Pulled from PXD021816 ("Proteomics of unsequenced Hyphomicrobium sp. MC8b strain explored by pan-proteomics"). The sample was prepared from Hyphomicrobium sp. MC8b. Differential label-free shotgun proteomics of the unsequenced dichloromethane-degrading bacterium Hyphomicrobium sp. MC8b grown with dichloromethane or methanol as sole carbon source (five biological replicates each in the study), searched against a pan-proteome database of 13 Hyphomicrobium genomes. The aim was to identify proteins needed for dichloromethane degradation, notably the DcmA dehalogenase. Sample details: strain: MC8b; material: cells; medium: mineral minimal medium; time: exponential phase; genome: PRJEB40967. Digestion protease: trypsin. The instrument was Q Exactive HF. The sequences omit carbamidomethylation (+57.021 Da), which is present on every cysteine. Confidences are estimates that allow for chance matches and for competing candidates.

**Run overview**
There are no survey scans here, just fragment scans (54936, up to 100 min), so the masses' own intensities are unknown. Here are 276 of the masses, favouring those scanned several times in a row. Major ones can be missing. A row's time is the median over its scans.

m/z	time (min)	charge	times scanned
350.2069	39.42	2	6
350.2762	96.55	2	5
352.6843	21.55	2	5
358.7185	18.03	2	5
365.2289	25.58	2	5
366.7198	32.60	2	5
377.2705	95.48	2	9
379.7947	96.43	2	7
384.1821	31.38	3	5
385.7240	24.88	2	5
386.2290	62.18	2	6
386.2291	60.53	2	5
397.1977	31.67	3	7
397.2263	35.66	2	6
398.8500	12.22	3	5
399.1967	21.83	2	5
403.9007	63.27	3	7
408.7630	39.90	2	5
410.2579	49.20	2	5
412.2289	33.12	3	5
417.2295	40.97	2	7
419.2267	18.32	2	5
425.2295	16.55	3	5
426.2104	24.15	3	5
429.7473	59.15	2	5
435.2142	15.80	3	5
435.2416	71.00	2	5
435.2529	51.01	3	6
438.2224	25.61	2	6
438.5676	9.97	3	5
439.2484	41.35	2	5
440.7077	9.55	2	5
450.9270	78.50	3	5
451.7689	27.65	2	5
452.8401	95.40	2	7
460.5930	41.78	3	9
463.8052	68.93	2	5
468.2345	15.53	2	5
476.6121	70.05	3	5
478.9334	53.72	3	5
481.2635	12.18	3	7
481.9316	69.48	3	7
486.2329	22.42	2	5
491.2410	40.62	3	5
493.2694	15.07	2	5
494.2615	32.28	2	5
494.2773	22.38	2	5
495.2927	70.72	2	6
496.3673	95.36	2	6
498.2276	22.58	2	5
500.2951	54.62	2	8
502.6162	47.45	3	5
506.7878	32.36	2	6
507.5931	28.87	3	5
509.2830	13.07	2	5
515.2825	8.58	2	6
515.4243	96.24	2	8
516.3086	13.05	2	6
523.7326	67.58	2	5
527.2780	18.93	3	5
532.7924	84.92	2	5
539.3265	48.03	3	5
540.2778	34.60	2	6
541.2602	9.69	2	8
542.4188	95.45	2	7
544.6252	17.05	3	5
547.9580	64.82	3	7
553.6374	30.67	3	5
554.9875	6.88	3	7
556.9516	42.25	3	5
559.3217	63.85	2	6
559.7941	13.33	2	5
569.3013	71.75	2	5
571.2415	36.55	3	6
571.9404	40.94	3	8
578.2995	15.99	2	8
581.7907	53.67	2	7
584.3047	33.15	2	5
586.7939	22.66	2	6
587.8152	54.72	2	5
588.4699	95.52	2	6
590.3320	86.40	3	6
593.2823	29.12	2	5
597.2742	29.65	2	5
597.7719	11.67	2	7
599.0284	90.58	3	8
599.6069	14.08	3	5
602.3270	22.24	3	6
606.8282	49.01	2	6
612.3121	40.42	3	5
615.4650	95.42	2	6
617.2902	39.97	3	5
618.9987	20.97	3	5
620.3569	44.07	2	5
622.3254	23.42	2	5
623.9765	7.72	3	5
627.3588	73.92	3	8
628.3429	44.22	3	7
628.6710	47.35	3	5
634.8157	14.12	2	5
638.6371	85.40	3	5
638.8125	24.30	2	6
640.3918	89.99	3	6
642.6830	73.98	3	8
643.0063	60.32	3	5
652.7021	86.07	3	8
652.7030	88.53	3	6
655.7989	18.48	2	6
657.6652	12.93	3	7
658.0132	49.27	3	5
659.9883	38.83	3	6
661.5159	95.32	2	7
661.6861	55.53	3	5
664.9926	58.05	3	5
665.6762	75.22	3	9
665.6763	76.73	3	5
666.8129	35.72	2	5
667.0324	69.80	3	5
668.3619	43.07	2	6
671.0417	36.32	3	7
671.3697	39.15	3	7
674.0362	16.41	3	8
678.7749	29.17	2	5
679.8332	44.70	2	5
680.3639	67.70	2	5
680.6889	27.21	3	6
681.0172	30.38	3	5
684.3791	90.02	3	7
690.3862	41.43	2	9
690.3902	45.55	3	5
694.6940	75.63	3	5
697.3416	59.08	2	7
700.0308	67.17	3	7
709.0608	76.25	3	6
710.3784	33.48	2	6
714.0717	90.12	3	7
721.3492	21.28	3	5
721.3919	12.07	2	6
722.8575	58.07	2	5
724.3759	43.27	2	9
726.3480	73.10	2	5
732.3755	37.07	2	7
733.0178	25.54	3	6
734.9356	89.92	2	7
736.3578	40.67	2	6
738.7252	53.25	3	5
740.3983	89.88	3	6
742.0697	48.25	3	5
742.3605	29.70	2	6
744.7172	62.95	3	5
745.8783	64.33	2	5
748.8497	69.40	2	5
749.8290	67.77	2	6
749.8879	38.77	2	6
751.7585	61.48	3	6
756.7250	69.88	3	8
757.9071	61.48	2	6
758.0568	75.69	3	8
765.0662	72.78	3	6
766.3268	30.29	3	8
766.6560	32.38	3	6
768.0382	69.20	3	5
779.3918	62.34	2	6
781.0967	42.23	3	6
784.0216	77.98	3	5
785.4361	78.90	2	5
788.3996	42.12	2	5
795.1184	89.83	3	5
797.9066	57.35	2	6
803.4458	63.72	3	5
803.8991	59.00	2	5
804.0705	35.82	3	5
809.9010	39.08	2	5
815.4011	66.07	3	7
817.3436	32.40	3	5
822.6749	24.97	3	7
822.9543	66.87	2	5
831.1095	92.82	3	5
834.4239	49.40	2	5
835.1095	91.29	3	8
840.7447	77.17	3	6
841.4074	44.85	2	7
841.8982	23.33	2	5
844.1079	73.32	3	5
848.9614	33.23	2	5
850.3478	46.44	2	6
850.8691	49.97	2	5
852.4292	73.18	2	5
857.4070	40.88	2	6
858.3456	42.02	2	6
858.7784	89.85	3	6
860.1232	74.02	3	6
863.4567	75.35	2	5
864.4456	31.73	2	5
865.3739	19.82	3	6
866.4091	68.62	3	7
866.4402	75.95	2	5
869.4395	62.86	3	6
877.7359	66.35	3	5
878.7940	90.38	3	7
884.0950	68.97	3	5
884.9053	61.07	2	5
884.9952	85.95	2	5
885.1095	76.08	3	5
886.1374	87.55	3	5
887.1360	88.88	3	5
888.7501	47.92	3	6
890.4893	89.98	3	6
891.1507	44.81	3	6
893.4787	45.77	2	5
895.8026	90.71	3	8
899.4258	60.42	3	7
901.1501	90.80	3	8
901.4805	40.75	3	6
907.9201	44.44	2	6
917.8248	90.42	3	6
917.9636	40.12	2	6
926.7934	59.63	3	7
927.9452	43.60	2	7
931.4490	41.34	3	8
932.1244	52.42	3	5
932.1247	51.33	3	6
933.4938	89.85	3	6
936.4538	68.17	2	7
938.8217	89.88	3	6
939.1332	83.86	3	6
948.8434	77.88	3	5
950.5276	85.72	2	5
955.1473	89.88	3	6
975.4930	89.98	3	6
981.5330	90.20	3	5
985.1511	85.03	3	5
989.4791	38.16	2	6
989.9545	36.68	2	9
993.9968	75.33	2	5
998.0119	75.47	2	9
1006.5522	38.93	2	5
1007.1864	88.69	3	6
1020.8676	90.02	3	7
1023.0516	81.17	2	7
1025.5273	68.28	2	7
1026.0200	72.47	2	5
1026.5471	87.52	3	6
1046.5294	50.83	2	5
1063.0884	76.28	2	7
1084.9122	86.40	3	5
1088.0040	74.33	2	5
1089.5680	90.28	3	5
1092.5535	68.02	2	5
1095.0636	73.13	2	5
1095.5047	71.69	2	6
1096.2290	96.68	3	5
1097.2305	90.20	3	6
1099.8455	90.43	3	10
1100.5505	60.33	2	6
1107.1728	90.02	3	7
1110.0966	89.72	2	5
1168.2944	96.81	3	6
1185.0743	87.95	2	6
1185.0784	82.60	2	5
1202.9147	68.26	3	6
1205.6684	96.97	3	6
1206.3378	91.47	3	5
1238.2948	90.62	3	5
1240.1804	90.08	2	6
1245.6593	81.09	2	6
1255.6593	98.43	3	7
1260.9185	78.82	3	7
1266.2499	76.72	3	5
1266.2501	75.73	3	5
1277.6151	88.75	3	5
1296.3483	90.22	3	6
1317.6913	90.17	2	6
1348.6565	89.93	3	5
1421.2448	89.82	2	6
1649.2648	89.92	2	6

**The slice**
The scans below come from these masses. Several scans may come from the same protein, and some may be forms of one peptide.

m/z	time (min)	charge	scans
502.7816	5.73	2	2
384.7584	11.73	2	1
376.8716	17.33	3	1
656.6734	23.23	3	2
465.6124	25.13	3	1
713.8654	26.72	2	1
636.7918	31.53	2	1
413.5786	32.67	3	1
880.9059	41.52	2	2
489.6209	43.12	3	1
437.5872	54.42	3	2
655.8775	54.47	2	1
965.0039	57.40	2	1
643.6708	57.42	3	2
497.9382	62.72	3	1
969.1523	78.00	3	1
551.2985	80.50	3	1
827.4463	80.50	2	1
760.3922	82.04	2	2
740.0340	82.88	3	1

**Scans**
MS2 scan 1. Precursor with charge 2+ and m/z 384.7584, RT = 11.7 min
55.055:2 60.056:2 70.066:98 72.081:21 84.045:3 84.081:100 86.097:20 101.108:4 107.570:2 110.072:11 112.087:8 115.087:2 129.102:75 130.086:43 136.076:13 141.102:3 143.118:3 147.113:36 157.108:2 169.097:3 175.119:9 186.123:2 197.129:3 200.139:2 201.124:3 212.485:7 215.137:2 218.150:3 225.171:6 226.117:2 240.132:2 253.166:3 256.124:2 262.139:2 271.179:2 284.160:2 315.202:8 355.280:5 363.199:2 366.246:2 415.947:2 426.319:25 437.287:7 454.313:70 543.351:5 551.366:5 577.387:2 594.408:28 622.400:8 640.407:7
Explained peaks:
147.113	y1+
218.150	y2+
315.202	y3+
454.313	b4+
551.366	b5+
622.400	b6+
129.102	y1-H2O+
130.086	y1-NH3+
200.139	y2-H2O+
201.124	y2-NH3+
253.166	b2-NH3+
366.246	b3-NH3+
437.287	b4-NH3+
355.280	a3+
426.319	a4+
594.408	a6+
141.102	AP-CO internal
169.097	AP internal
240.132	APA internal
70.066	imm. P
84.081	imm. K-NH3
86.097	imm. L/I
101.108	imm. K
112.087	imm. R-NH3
Sequence: RLLAPAK
Conf.: 0.70
Competing matches: none

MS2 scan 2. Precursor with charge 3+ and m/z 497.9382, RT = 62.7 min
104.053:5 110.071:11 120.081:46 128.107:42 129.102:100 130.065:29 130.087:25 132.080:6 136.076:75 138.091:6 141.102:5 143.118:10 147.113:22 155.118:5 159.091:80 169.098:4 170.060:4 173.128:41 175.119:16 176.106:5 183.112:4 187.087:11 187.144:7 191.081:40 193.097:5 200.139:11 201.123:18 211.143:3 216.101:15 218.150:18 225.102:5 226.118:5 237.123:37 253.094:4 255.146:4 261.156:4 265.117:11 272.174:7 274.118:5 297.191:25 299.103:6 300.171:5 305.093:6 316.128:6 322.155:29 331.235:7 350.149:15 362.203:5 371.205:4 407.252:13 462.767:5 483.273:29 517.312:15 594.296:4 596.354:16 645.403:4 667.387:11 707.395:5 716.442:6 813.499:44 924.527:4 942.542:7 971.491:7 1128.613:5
Explained peaks:
147.113	y1+
218.150	y2+
331.235	y3+
517.312	y4+
645.403	y5+
716.442	y6+
813.499	y7+
407.252	y7++
942.542	y8+
1128.613	y9+
201.123	b2+
129.102	y1-H2O+
130.087	y1-NH3+
200.139	y2-H2O+
924.527	y8-H2O+
462.767	y8-H2O++
183.112	b2-H2O+
173.128	a2+
297.191	PAK internal
371.205	WIA internal
483.273	PAKW internal
596.354	PAKWI internal
667.387	PAKWIA internal
136.076	imm. Y
159.091	imm. W
Sequence: VTYWEPAKWIAK
Conf.: 0.99
Competing matches: none

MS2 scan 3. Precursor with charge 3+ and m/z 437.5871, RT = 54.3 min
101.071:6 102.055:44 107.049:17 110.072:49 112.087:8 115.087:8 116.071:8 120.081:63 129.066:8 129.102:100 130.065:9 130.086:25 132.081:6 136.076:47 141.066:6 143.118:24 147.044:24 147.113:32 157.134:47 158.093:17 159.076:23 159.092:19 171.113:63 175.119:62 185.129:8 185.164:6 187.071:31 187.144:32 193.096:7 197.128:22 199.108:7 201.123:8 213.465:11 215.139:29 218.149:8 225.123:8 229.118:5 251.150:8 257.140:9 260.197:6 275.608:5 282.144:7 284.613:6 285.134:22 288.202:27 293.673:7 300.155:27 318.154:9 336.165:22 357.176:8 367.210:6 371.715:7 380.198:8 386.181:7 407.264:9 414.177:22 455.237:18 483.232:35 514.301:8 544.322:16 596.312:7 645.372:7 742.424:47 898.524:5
Explained peaks:
147.113	y1+
260.197	y2+
407.264	y3+
544.322	y4+
645.372	y5+
742.424	y6+
371.715	y6++
898.524	y8+
171.113	b2+
300.155	b3+
129.102	y1-H2O+
130.086	y1-NH3+
282.144	b3-H2O+
143.118	a2+
318.154	PTH-H2O internal
336.165	PTH internal
357.176	GEIG internal
386.181	THF internal
483.232	PTHF internal
102.055	imm. E
110.072	imm. H
120.081	imm. F
Sequence: LGEIGVPTHFIK
Conf.: 0.99
Competing matches: none

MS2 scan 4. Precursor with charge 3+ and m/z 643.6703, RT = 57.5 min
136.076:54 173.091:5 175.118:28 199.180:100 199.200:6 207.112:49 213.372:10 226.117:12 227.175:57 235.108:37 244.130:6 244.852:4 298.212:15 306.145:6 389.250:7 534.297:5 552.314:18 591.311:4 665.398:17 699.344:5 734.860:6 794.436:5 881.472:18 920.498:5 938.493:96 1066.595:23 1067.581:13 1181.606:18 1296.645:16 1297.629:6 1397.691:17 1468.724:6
Explained peaks:
175.118	y1+
389.250	y3+
552.314	y4+
665.398	y5+
794.436	y6+
881.472	y7+
938.493	y8+
1066.595	y9+
1181.606	y10+
591.311	y10++
1296.645	y11+
1397.691	y12+
699.344	y12++
1468.724	y13+
734.860	y13++
227.175	b2+
298.212	b3+
534.297	y4-H2O+
199.180	a2+
173.091	AT internal
207.112	AY-CO internal
235.108	AY internal
244.130	DK internal
306.145	AYA internal
136.076	imm. Y
Sequence: LLAYATDDKGSELYTIR
Conf.: 0.99
Competing matches: none

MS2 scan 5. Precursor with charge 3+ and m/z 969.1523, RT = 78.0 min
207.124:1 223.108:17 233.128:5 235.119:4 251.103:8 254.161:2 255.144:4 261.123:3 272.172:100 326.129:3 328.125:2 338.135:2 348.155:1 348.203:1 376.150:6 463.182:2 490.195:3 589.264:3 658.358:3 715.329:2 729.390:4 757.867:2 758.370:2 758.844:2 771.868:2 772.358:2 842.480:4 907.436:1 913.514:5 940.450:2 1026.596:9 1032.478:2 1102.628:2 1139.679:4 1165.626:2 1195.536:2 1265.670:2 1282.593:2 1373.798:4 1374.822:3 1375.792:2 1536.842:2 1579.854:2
Explained peaks:
272.172	y2+
658.358	y6+
729.390	y7+
842.480	y8+
913.514	y9+
1026.596	y10+
1139.679	y11+
1373.798	y13+
1536.842	y14+
251.103	b2+
338.135	b3+
1032.478	b18++
254.161	y2-H2O+
255.144	y2-NH3+
223.108	a2+
207.124	PH-CO internal
233.128	PY-CO internal
235.119	PH internal
261.123	PY internal
348.155	YSP internal
348.203	PHI internal
376.150	PYD internal
463.182	SPYD internal
490.195	PYDN internal
589.264	PYDNV internal
Sequence: SYSPYDNVEAKDYPHILALAGLTDPR
Conf.: 0.90
Competing matches: none

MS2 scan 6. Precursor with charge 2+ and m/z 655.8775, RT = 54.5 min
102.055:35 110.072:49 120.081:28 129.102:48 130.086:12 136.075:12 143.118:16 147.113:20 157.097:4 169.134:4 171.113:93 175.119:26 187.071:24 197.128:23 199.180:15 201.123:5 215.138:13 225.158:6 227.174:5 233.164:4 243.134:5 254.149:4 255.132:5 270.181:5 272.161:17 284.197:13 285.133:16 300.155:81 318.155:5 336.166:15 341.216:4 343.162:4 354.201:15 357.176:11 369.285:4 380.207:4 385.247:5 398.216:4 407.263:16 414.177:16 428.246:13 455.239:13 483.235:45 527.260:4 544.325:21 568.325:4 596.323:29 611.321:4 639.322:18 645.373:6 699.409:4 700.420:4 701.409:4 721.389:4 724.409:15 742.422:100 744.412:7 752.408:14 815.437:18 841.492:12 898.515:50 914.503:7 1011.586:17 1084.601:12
Same neutral mass as scan 3, in a different charge state and at about the same time. Recurring here: scan 3's b2+, b3+, y1+, y3+, y4+, y5+, y6+ and y8+.
Explained peaks:
147.113	y1+
407.263	y3+
544.325	y4+
645.373	y5+
742.422	y6+
841.492	y7+
898.515	y8+
1011.586	y9+
171.113	b2+
300.155	b3+
129.102	y1-H2O+
130.086	y1-NH3+
724.409	y6-H2O+
143.118	a2+
272.161	a3+
157.097	GV internal
169.134	VP-CO internal
187.071	GE internal
197.128	VP internal
215.138	EI-CO internal
243.134	EI internal
254.149	GVP internal
270.181	IGV internal
285.133	HF internal
318.155	PTH-H2O internal
336.166	PTH internal
357.176	GEIG internal
398.216	HFI internal
483.235	PTHF internal
102.055	imm. E
110.072	imm. H
120.081	imm. F
Sequence: LGEIGVPTHFIK
Conf.: 0.99
Competing matches: none

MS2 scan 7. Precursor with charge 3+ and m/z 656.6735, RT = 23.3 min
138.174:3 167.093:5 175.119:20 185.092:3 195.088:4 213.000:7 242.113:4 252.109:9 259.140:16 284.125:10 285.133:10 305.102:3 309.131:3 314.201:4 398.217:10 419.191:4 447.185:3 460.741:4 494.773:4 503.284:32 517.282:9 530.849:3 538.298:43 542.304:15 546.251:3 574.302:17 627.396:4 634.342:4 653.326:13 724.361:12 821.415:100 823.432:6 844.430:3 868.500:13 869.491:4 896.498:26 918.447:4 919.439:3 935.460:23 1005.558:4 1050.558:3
Explained peaks:
175.119	y1+
538.298	y4+
653.326	y5+
724.361	y6+
821.415	y7+
935.460	y8+
896.498	b8+
517.282	b9++
574.302	b10++
259.140	y2-NH3+
868.500	a8+
167.093	GH-CO internal
185.092	PS internal
195.088	GH internal
242.113	PSG internal
252.109	HN internal
284.125	PAD internal
309.131	GHN internal
447.185	PADY internal
Sequence: KRQE[Methyl]VPSGHNPADYVTR
Conf.: 0.15
Competing matches: KR[Methyl]QEVPSGHNPADYVTR, probability 0.10; K[Methyl]RQEVPSGHNPADYVTR, probability 0.05

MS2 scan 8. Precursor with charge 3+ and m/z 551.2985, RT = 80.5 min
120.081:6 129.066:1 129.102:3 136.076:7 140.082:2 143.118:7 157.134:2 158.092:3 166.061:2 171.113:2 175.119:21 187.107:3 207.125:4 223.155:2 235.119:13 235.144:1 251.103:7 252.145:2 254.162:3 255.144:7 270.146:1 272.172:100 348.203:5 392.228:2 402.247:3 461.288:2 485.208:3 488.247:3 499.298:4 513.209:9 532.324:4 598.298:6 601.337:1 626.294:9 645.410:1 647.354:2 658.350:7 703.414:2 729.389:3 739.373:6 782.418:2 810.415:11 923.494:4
Against scan 5, the neutral mass is about 1253.56 Da lighter. Recurring here: scan 5's y2+, y6+ and y7+.
Explained peaks:
175.119	y1+
272.172	y2+
488.247	y4+
658.350	y6+
729.389	y7+
513.209	b4+
626.294	b5+
739.373	b6+
810.415	b7+
923.494	b8+
158.092	y1-NH3+
254.162	y2-H2O+
255.144	y2-NH3+
251.103	a2+
598.298	a5+
782.418	a7+
129.066	AG internal
143.118	GL-CO internal
171.113	GL internal
207.125	PH-CO internal
235.119	PH internal
348.203	PHI internal
461.288	PHIL internal
532.324	PHILA internal
645.410	PHILAL internal
136.076	imm. Y
Sequence: DYPHILALAGLTDPR
Conf.: 0.99
Competing matches: none

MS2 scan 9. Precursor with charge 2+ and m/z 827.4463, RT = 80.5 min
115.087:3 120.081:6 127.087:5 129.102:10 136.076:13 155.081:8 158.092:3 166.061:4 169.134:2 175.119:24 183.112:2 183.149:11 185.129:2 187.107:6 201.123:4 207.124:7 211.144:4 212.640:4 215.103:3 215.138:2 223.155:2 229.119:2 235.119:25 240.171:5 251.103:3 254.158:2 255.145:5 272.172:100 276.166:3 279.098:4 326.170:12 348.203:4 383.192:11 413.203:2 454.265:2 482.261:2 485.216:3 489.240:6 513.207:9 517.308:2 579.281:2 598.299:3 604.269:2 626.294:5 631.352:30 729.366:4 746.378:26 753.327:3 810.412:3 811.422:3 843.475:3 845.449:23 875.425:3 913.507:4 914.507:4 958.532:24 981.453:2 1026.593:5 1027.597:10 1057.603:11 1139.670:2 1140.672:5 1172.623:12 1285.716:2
Explained peaks:
175.119	y1+
272.172	y2+
913.507	y9+
1026.593	y10+
1139.670	y11+
279.098	b2+
513.207	b4+
626.294	b5+
810.412	b7+
158.092	y1-NH3+
255.145	y2-NH3+
251.103	a2+
485.216	a4+
598.299	a5+
348.203	PHI internal
136.076	imm. Y
811.422	b7+ M+1
914.507	y9+ M+1
1027.597	y10+ M+1
1140.672	y11+ M+1
Sequence: DYPHILALAGLTDPR as its M+2 isotope
Conf.: 0.99
Competing matches: none

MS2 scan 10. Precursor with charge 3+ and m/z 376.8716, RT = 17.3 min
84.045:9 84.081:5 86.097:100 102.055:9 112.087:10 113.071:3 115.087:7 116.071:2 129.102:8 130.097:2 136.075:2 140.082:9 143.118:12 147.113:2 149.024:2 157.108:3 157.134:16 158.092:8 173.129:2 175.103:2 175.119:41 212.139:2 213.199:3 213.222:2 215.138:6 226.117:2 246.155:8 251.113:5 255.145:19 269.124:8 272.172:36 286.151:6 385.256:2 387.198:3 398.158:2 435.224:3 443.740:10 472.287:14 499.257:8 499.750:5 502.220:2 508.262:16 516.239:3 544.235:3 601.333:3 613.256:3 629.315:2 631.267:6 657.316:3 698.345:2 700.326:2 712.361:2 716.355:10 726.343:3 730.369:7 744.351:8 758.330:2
Explained peaks:
175.119	y1+
272.172	y2+
385.256	y3+
472.287	y4+
601.333	y5+
730.369	y6+
443.740	y7++
508.262	y8++
657.316	b5+
744.351	b6+
157.108	y1-H2O+
158.092	y1-NH3+
255.145	y2-NH3+
712.361	y6-H2O+
435.224	y7-NH3++
499.257	y8-H2O++
499.750	y8-NH3++
726.343	b6-H2O+
215.138	a2+
716.355	a6+
286.151	ER internal
544.235	EREE internal
84.045	imm. E-H2O
86.097	imm. L/I
102.055	imm. E
112.087	imm. R-NH3
Sequence: LEREESLPR
Conf.: 0.99
Competing matches: none

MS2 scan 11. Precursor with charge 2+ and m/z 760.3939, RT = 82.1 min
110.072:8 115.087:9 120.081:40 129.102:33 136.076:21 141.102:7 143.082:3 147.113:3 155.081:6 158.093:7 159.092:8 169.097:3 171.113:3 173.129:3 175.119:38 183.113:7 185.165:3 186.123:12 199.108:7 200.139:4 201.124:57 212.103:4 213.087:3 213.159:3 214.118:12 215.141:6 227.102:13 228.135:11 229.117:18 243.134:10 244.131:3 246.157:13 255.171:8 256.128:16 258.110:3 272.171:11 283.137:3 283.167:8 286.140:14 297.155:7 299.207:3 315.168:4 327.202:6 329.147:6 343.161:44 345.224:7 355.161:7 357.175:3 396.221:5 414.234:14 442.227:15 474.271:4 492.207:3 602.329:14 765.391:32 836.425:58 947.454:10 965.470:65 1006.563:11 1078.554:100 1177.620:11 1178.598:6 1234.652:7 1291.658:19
Explained peaks:
175.119	y1+
246.157	y2+
345.224	y3+
474.271	y4+
602.329	y5+
765.391	y6+
836.425	y7+
965.470	y8+
1078.554	y9+
1177.620	y10+
1234.652	y11+
1291.658	y12+
229.117	b2+
286.140	b3+
343.161	b4+
442.227	b5+
158.093	y1-NH3+
947.454	y8-H2O+
201.124	a2+
315.168	a4+
414.234	a5+
171.113	LG internal
185.165	VL-CO internal
213.159	VL internal
214.118	GGV internal
215.141	LE-CO internal
228.135	LGG internal
243.134	LE internal
258.110	QE internal
327.202	LGGV internal
357.175	QEV internal
492.207	EAYQ internal
136.076	imm. Y
Sequence: DLGGVLEAYQEVAR
Conf.: 0.99
Competing matches: none

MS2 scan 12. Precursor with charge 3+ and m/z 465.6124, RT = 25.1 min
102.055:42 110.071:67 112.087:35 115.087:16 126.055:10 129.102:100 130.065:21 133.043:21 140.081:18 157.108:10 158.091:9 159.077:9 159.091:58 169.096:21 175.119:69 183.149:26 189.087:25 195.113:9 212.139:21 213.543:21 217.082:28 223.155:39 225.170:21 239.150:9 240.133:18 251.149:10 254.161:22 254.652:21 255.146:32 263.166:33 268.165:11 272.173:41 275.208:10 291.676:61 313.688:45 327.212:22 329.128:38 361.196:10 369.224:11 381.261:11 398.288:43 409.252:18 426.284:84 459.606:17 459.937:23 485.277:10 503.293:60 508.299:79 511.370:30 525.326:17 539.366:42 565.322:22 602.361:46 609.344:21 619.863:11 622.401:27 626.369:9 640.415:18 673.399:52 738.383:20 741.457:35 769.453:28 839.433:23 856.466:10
Explained peaks:
175.119	y1+
272.173	y2+
525.326	y4+
263.166	y4++
626.369	y5+
313.688	y5++
856.466	y7+
485.277	y8++
619.863	y11++
327.212	b3+
426.284	b4+
539.366	b5+
640.415	b6+
769.453	b7+
157.108	y1-H2O+
158.091	y1-NH3+
254.161	y2-H2O+
255.146	y2-NH3+
508.299	y4-NH3+
254.652	y4-NH3++
609.344	y5-NH3+
738.383	y6-NH3+
839.433	y7-NH3+
409.252	b4-NH3+
622.401	b6-H2O+
398.288	a4+
511.370	a5+
741.457	a7+
459.606	parent-H2O+++
459.937	parent-NH3+++
102.055	imm. E
112.087	imm. R-NH3
Sequence: RLGVLTETPRPR
Conf.: 0.99
Competing matches: none

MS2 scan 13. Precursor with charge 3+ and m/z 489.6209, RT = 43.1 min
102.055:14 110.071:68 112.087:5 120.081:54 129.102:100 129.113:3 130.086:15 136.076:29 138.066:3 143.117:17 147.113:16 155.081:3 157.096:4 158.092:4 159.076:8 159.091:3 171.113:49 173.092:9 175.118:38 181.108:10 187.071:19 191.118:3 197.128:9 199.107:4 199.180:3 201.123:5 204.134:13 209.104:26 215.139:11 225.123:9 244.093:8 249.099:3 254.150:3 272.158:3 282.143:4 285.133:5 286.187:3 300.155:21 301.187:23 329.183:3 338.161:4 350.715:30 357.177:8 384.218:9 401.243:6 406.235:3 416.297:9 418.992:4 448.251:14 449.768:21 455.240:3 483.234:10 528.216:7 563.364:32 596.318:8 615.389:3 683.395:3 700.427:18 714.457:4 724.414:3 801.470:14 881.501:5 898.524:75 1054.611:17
Against scan 6, this peptide measures about 156.10 Da heavier. Shared peaks include that scan's b2+ and b3+. Shifted by that mass: scan 6's y3+ to 563.364 (y4+ here), y4+ to 700.427 (y5+ here), y5+ to 801.470 (y6+ here), y6+ to 898.524 (y7+ here), y8+ to 1054.611 (y9+ here).
Explained peaks:
175.118	y1+
416.297	y3+
563.364	y4+
700.427	y5+
350.715	y5++
801.470	y6+
401.243	y6++
898.524	y7+
449.768	y7++
1054.611	y9+
171.113	b2+
300.155	b3+
158.092	y1-NH3+
286.187	y2-NH3+
683.395	y5-NH3+
881.501	y7-NH3+
282.143	b3-H2O+
143.117	a2+
272.158	a3+
129.102	GV-CO internal
157.096	GV internal
159.076	GE-CO internal
187.071	GE internal
197.128	VP internal
199.107	PT internal
254.150	GVP internal
285.133	HF internal
357.177	GEIG internal
483.234	PTHF internal
596.318	PTHFI internal
724.414	PTHFIK internal
102.055	imm. E
110.071	imm. H
112.087	imm. R-NH3
120.081	imm. F
129.113	imm. R
Sequence: LGEIGVPTHFIKR
Conf.: 0.99
Competing matches: none

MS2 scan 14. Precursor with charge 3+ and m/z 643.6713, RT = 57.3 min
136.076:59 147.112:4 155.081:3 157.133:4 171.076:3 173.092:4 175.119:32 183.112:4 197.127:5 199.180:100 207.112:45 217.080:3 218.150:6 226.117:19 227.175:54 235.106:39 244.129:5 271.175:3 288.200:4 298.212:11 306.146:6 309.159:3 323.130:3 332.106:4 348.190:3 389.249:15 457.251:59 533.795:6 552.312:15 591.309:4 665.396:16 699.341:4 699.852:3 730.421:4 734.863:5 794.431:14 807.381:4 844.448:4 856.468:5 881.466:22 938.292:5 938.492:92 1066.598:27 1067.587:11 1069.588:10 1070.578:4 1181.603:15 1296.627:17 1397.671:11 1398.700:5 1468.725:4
Same precursor as scan 4 and at about the same time. Shared peaks include scan 4's y9+, y10+, y10++, y11+, y12+, y12++, y13+ and y13++.
Explained peaks:
175.119	y1+
288.200	y2+
389.249	y3+
552.312	y4+
665.396	y5+
794.431	y6+
881.466	y7+
938.492	y8+
1066.598	y9+
533.795	y9++
1181.603	y10+
591.309	y10++
1296.627	y11+
1397.671	y12+
699.341	y12++
1468.725	y13+
734.863	y13++
227.175	b2+
298.212	b3+
271.175	y2-NH3+
807.381	y14-H2O++
199.180	a2+
155.081	AT-H2O internal
173.092	AT internal
207.112	AY-CO internal
217.080	TD internal
235.106	AY internal
244.129	DK internal
306.146	AYA internal
332.106	TDD internal
348.190	LAY internal
136.076	imm. Y
Sequence: LLAYATDDKGSELYTIR
Conf.: 0.99
Competing matches: none

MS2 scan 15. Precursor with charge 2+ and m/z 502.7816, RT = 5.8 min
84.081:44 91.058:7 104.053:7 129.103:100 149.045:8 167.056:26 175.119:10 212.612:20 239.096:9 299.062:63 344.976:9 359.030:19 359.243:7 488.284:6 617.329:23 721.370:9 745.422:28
Explained peaks:
175.119	y1+
359.243	y3+
488.284	y4+
617.329	y5+
745.422	y6+
84.081	imm. K-NH3
104.053	imm. M
Sequence: MKKEELAR
Conf.: 0.99
Competing matches: none

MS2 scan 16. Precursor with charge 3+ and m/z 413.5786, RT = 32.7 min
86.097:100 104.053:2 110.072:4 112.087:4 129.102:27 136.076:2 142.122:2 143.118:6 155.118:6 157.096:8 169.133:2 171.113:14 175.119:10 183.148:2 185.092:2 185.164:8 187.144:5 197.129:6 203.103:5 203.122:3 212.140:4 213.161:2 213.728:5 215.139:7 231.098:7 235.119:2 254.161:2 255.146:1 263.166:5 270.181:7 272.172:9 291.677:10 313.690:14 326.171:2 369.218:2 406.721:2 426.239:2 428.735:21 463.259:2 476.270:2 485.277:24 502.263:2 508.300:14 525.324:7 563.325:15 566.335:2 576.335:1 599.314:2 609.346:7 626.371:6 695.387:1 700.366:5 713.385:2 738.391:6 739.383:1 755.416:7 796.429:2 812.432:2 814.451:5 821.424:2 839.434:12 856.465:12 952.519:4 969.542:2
Against scan 12, the neutral mass is about 156.10 Da lighter. Recurring here: that scan's y1+, y2+, y4+, y4++, y5+, y5++, y7+ and y8++. Shifted by that mass: scan 12's b3+ to 171.113 (b2+ here), b4+ to 270.181 (b3+ here).
Explained peaks:
175.119	y1+
272.172	y2+
525.324	y4+
263.166	y4++
626.371	y5+
313.690	y5++
755.416	y6+
856.465	y7+
428.735	y7++
969.542	y8+
485.277	y8++
563.325	y10++
171.113	b2+
270.181	b3+
254.161	y2-H2O+
255.146	y2-NH3+
508.300	y4-NH3+
609.346	y5-NH3+
738.391	y6-NH3+
839.434	y7-NH3+
952.519	y8-NH3+
476.270	y8-H2O++
143.118	a2+
129.102	GV-CO internal
157.096	GV internal
185.164	VL-CO internal
187.144	LT-CO internal
197.129	LT-H2O internal
203.103	TE-CO internal
213.161	VL internal
215.139	LT internal
231.098	TE internal
86.097	imm. L/I
112.087	imm. R-NH3
Sequence: LGVLTETPRPR
Conf.: 0.99
Competing matches: none

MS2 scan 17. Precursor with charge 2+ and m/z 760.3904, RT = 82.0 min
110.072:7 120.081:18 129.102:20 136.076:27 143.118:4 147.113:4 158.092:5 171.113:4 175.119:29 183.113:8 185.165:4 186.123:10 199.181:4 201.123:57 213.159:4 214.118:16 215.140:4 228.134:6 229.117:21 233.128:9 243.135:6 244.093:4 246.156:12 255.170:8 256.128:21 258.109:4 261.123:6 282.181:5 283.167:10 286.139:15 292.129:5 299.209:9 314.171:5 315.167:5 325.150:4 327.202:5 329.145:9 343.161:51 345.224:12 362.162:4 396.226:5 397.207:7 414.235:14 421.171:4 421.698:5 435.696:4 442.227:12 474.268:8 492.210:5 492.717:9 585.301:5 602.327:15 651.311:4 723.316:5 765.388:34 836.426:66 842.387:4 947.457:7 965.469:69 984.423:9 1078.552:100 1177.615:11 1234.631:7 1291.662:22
The same precursor as scan 11 and at about the same time. The peaks in common include that scan's y5+, y6+, y7+, y8+, y9+, y10+, y11+ and y12+.
Explained peaks:
175.119	y1+
246.156	y2+
345.224	y3+
474.268	y4+
602.327	y5+
765.388	y6+
836.426	y7+
965.469	y8+
1078.552	y9+
1177.615	y10+
1234.631	y11+
1291.662	y12+
229.117	b2+
286.139	b3+
343.161	b4+
442.227	b5+
158.092	y1-NH3+
585.301	y5-NH3+
947.457	y8-H2O+
325.150	b4-H2O+
201.123	a2+
315.167	a4+
414.235	a5+
143.118	LG-CO internal
171.113	LG internal
185.165	VL-CO internal
213.159	VL internal
214.118	GGV internal
215.140	LE-CO internal
228.134	LGG internal
243.135	LE internal
258.109	QE internal
292.129	YQ internal
314.171	LEA internal
327.202	LGGV internal
421.171	YQE internal
492.210	EAYQ internal
136.076	imm. Y
Sequence: DLGGVLEAYQEVAR
Conf.: 0.99
Competing matches: none

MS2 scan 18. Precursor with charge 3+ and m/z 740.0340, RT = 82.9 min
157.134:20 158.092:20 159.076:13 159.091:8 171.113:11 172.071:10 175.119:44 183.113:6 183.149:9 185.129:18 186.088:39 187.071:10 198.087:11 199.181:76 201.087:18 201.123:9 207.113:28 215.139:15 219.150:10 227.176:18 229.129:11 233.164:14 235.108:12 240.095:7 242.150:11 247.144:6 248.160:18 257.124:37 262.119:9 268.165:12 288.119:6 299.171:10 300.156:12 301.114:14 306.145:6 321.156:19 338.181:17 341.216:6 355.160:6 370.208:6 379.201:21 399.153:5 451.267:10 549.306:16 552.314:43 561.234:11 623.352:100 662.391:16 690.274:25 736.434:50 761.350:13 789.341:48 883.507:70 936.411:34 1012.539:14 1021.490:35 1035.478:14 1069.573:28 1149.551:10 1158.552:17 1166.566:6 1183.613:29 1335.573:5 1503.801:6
Explained peaks:
175.119	y1+
338.181	y2+
451.267	y3+
552.314	y4+
623.352	y5+
561.234	b5+
690.274	b6+
789.341	b7+
936.411	b8+
158.092	y1-NH3+
321.156	y2-NH3+
761.350	a7+
300.156	AEV internal
301.114	NGE internal
Sequence: KDDMAEVFINGEFVATLYR
Conf.: 0.99
Competing matches: none

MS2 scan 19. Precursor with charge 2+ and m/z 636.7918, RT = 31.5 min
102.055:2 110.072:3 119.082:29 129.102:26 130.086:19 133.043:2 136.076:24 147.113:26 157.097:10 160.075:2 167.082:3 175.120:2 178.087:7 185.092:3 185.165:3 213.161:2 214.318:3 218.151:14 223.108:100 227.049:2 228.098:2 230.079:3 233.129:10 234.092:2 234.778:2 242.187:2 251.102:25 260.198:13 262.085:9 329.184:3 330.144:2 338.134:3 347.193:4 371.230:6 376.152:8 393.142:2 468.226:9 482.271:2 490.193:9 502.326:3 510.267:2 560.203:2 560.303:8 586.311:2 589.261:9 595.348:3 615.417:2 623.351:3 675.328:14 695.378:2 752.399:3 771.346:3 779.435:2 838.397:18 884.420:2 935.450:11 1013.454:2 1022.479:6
Explained peaks:
147.113	y1+
218.151	y2+
347.193	y3+
560.303	y5+
675.328	y6+
838.397	y7+
935.450	y8+
468.226	y8++
1022.479	y9+
251.102	b2+
338.134	b3+
129.102	y1-H2O+
130.086	y1-NH3+
329.184	y3-H2O+
223.108	a2+
157.097	SP-CO internal
167.082	SP-H2O internal
185.092	SP internal
230.079	DN internal
376.152	PYD internal
393.142	YDN internal
490.193	PYDN internal
589.261	PYDNV internal
102.055	imm. E
136.076	imm. Y
Sequence: SYSPYDNVEAK
Conf.: 0.99
Competing matches: none

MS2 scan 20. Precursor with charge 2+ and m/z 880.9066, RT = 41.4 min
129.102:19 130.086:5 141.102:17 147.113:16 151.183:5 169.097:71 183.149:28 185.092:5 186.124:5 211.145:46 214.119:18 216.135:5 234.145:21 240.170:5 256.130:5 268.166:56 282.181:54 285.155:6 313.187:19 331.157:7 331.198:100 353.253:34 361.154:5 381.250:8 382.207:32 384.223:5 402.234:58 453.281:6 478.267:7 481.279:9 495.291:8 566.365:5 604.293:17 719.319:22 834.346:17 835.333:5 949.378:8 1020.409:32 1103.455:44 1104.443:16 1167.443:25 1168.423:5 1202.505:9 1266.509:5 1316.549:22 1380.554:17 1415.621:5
Explained peaks: none
Sequence: unidentified

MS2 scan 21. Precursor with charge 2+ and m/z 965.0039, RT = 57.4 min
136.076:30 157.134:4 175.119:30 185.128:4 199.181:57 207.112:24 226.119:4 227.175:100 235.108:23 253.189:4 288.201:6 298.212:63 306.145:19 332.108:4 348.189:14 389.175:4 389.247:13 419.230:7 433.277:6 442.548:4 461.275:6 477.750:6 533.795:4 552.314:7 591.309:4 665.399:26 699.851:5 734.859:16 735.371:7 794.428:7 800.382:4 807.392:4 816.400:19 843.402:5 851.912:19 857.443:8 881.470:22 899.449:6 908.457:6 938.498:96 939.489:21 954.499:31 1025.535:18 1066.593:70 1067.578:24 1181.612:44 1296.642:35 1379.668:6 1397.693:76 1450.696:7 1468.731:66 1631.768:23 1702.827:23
The same neutral mass as scan 14, at another charge and at about the same time. The peaks in common include that scan's y9+, y9++, y10+, y10++, y11+, y12+, y13+ and y13++.
Explained peaks:
175.119	y1+
288.201	y2+
389.247	y3+
552.314	y4+
665.399	y5+
794.428	y6+
881.470	y7+
938.498	y8+
1066.593	y9+
533.795	y9++
1181.612	y10+
591.309	y10++
1296.642	y11+
1397.693	y12+
1468.731	y13+
734.859	y13++
1631.768	y14+
816.400	y14++
1702.827	y15+
851.912	y15++
908.457	y16++
227.175	b2+
298.212	b3+
461.275	b4+
1379.668	y12-H2O+
1450.696	y13-H2O+
807.392	y14-H2O++
843.402	y15-NH3++
899.449	y16-H2O++
199.181	a2+
433.277	a4+
157.134	LA-CO internal
185.128	LA internal
207.112	AY-CO internal
235.108	AY internal
306.145	AYA internal
332.108	TDD internal
348.189	LAY internal
419.230	LAYA internal
136.076	imm. Y
Sequence: LLAYATDDKGSELYTIR
Conf.: 0.99
Competing matches: none

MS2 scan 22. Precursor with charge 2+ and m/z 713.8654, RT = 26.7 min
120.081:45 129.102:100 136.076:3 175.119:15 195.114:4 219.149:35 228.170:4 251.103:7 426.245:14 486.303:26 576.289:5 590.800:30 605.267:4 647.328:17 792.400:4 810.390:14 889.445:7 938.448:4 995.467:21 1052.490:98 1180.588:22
Explained peaks:
175.119	y1+
576.289	y4+
647.328	y5+
810.390	y6+
938.448	y7+
995.467	y8+
1052.490	y9+
1180.588	y10+
590.800	y10++
219.149	a2+
228.170	VK internal
120.081	imm. F
136.076	imm. Y
Sequence: FVKGGQYAQLCR
Conf.: 0.99
Competing matches: none

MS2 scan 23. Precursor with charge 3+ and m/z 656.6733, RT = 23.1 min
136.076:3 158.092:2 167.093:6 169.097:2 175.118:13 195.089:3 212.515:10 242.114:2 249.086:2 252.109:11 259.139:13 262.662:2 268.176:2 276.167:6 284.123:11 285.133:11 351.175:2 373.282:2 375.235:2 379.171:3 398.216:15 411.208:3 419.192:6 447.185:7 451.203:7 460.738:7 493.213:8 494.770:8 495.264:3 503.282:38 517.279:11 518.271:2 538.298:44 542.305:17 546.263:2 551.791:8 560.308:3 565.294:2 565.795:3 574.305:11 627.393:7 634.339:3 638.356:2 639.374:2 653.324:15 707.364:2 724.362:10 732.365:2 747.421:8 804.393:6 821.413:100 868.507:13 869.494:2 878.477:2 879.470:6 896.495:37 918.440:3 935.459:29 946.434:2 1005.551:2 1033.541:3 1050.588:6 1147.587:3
Explained peaks:
175.118	y1+
276.167	y2+
375.235	y3+
538.298	y4+
653.324	y5+
724.362	y6+
821.413	y7+
411.208	y7++
935.459	y8+
896.495	b8+
1033.541	b9+
517.279	b9++
1147.587	b10+
574.305	b10++
158.092	y1-NH3+
259.139	y2-NH3+
804.393	y7-NH3+
918.440	y8-NH3+
268.176	b2-NH3+
638.356	b5-NH3+
878.477	b8-H2O+
879.470	b8-NH3+
565.294	b10-H2O++
565.795	b10-NH3++
1005.551	a9+
167.093	GH-CO internal
169.097	PA internal
195.089	GH internal
242.114	PSG internal
252.109	HN internal
284.123	PAD internal
379.171	PSGH internal
447.185	PADY internal
493.213	PSGHN internal
136.076	imm. Y
Sequence: KRQE[Methyl]VPSGHNPADYVTR
Conf.: 0.60
Competing matches: KR[Methyl]QEVPSGHNPADYVTR, probability 0.05

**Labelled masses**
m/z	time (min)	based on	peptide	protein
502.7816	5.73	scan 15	MKKEELAR	DUF3126 domain-containing protein (A0A1I7NWH6)
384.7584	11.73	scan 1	RLLAPAK (uncertain)	Oligopeptidase B (A0A1I7NBA0), if the peptide is right
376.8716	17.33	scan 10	LEREESLPR	Oligopeptidase B (A0A1I7NBA0)
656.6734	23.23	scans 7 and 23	KRQE[Methyl]VPSGHNPADYVTR (uncertain)	a variant or close relative of Oligopeptidase B (A0A1I7NBA0), if the peptide is right
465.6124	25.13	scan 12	RLGVLTETPRPR	purC
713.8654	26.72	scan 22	FVKGGQYAQLCR	Oligopeptidase B (A0A1I7NBA0)
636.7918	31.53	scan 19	SYSPYDNVEAK	Oligopeptidase B (A0A1I7NBA0)
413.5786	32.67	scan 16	LGVLTETPRPR	purC
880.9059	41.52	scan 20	no label	-
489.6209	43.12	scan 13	LGEIGVPTHFIKR	purC
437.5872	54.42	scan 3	LGEIGVPTHFIK	purC
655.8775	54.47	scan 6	LGEIGVPTHFIK	purC
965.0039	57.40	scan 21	LLAYATDDKGSELYTIR	a variant or close relative of Oligopeptidase B (A0A1I7NBA0)
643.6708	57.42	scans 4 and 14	LLAYATDDKGSELYTIR	a variant or close relative of Oligopeptidase B (A0A1I7NBA0)
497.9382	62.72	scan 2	VTYWEPAKWIAK	Oligopeptidase B (A0A1I7NBA0)
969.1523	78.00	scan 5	SYSPYDNVEAKDYPHILALAGLTDPR	Oligopeptidase B (A0A1I7NBA0)
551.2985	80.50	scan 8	DYPHILALAGLTDPR	Oligopeptidase B (A0A1I7NBA0)
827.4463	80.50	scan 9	DYPHILALAGLTDPR as its M+2 isotope	Oligopeptidase B (A0A1I7NBA0)
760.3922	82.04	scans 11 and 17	DLGGVLEAYQEVAR	purC
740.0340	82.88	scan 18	KDDMAEVFINGEFVATLYR	DUF3126 domain-containing protein (A0A1I7NWH6)

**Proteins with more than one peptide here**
- Scans 2, 4, 5, 8, 9, 10, 14, 19, 21 and 22: 7 peptides of Oligopeptidase B (SAMN04488557_1449, A0A1I7NBA0, Hyphomicrobium facile) or of its close relatives. Scans 1, 7 and 23 may belong here too.
- Scans 3, 6, 11, 12, 13, 16 and 17: 5 peptides of Phosphoribosylaminoimidazole-succinocarboxamide synthase (purC, A0A1I7N3K6, Hyphomicrobium facile). These scans cover residues 61-73 and 221-246 of its 271 residues.
- Scans 15 and 18: 2 peptides of DUF3126 domain-containing protein (SAMN04488557_4048, A0A1I7NWH6, Hyphomicrobium facile). These scans cover residues 1-8 and 30-48 of its 71 residues.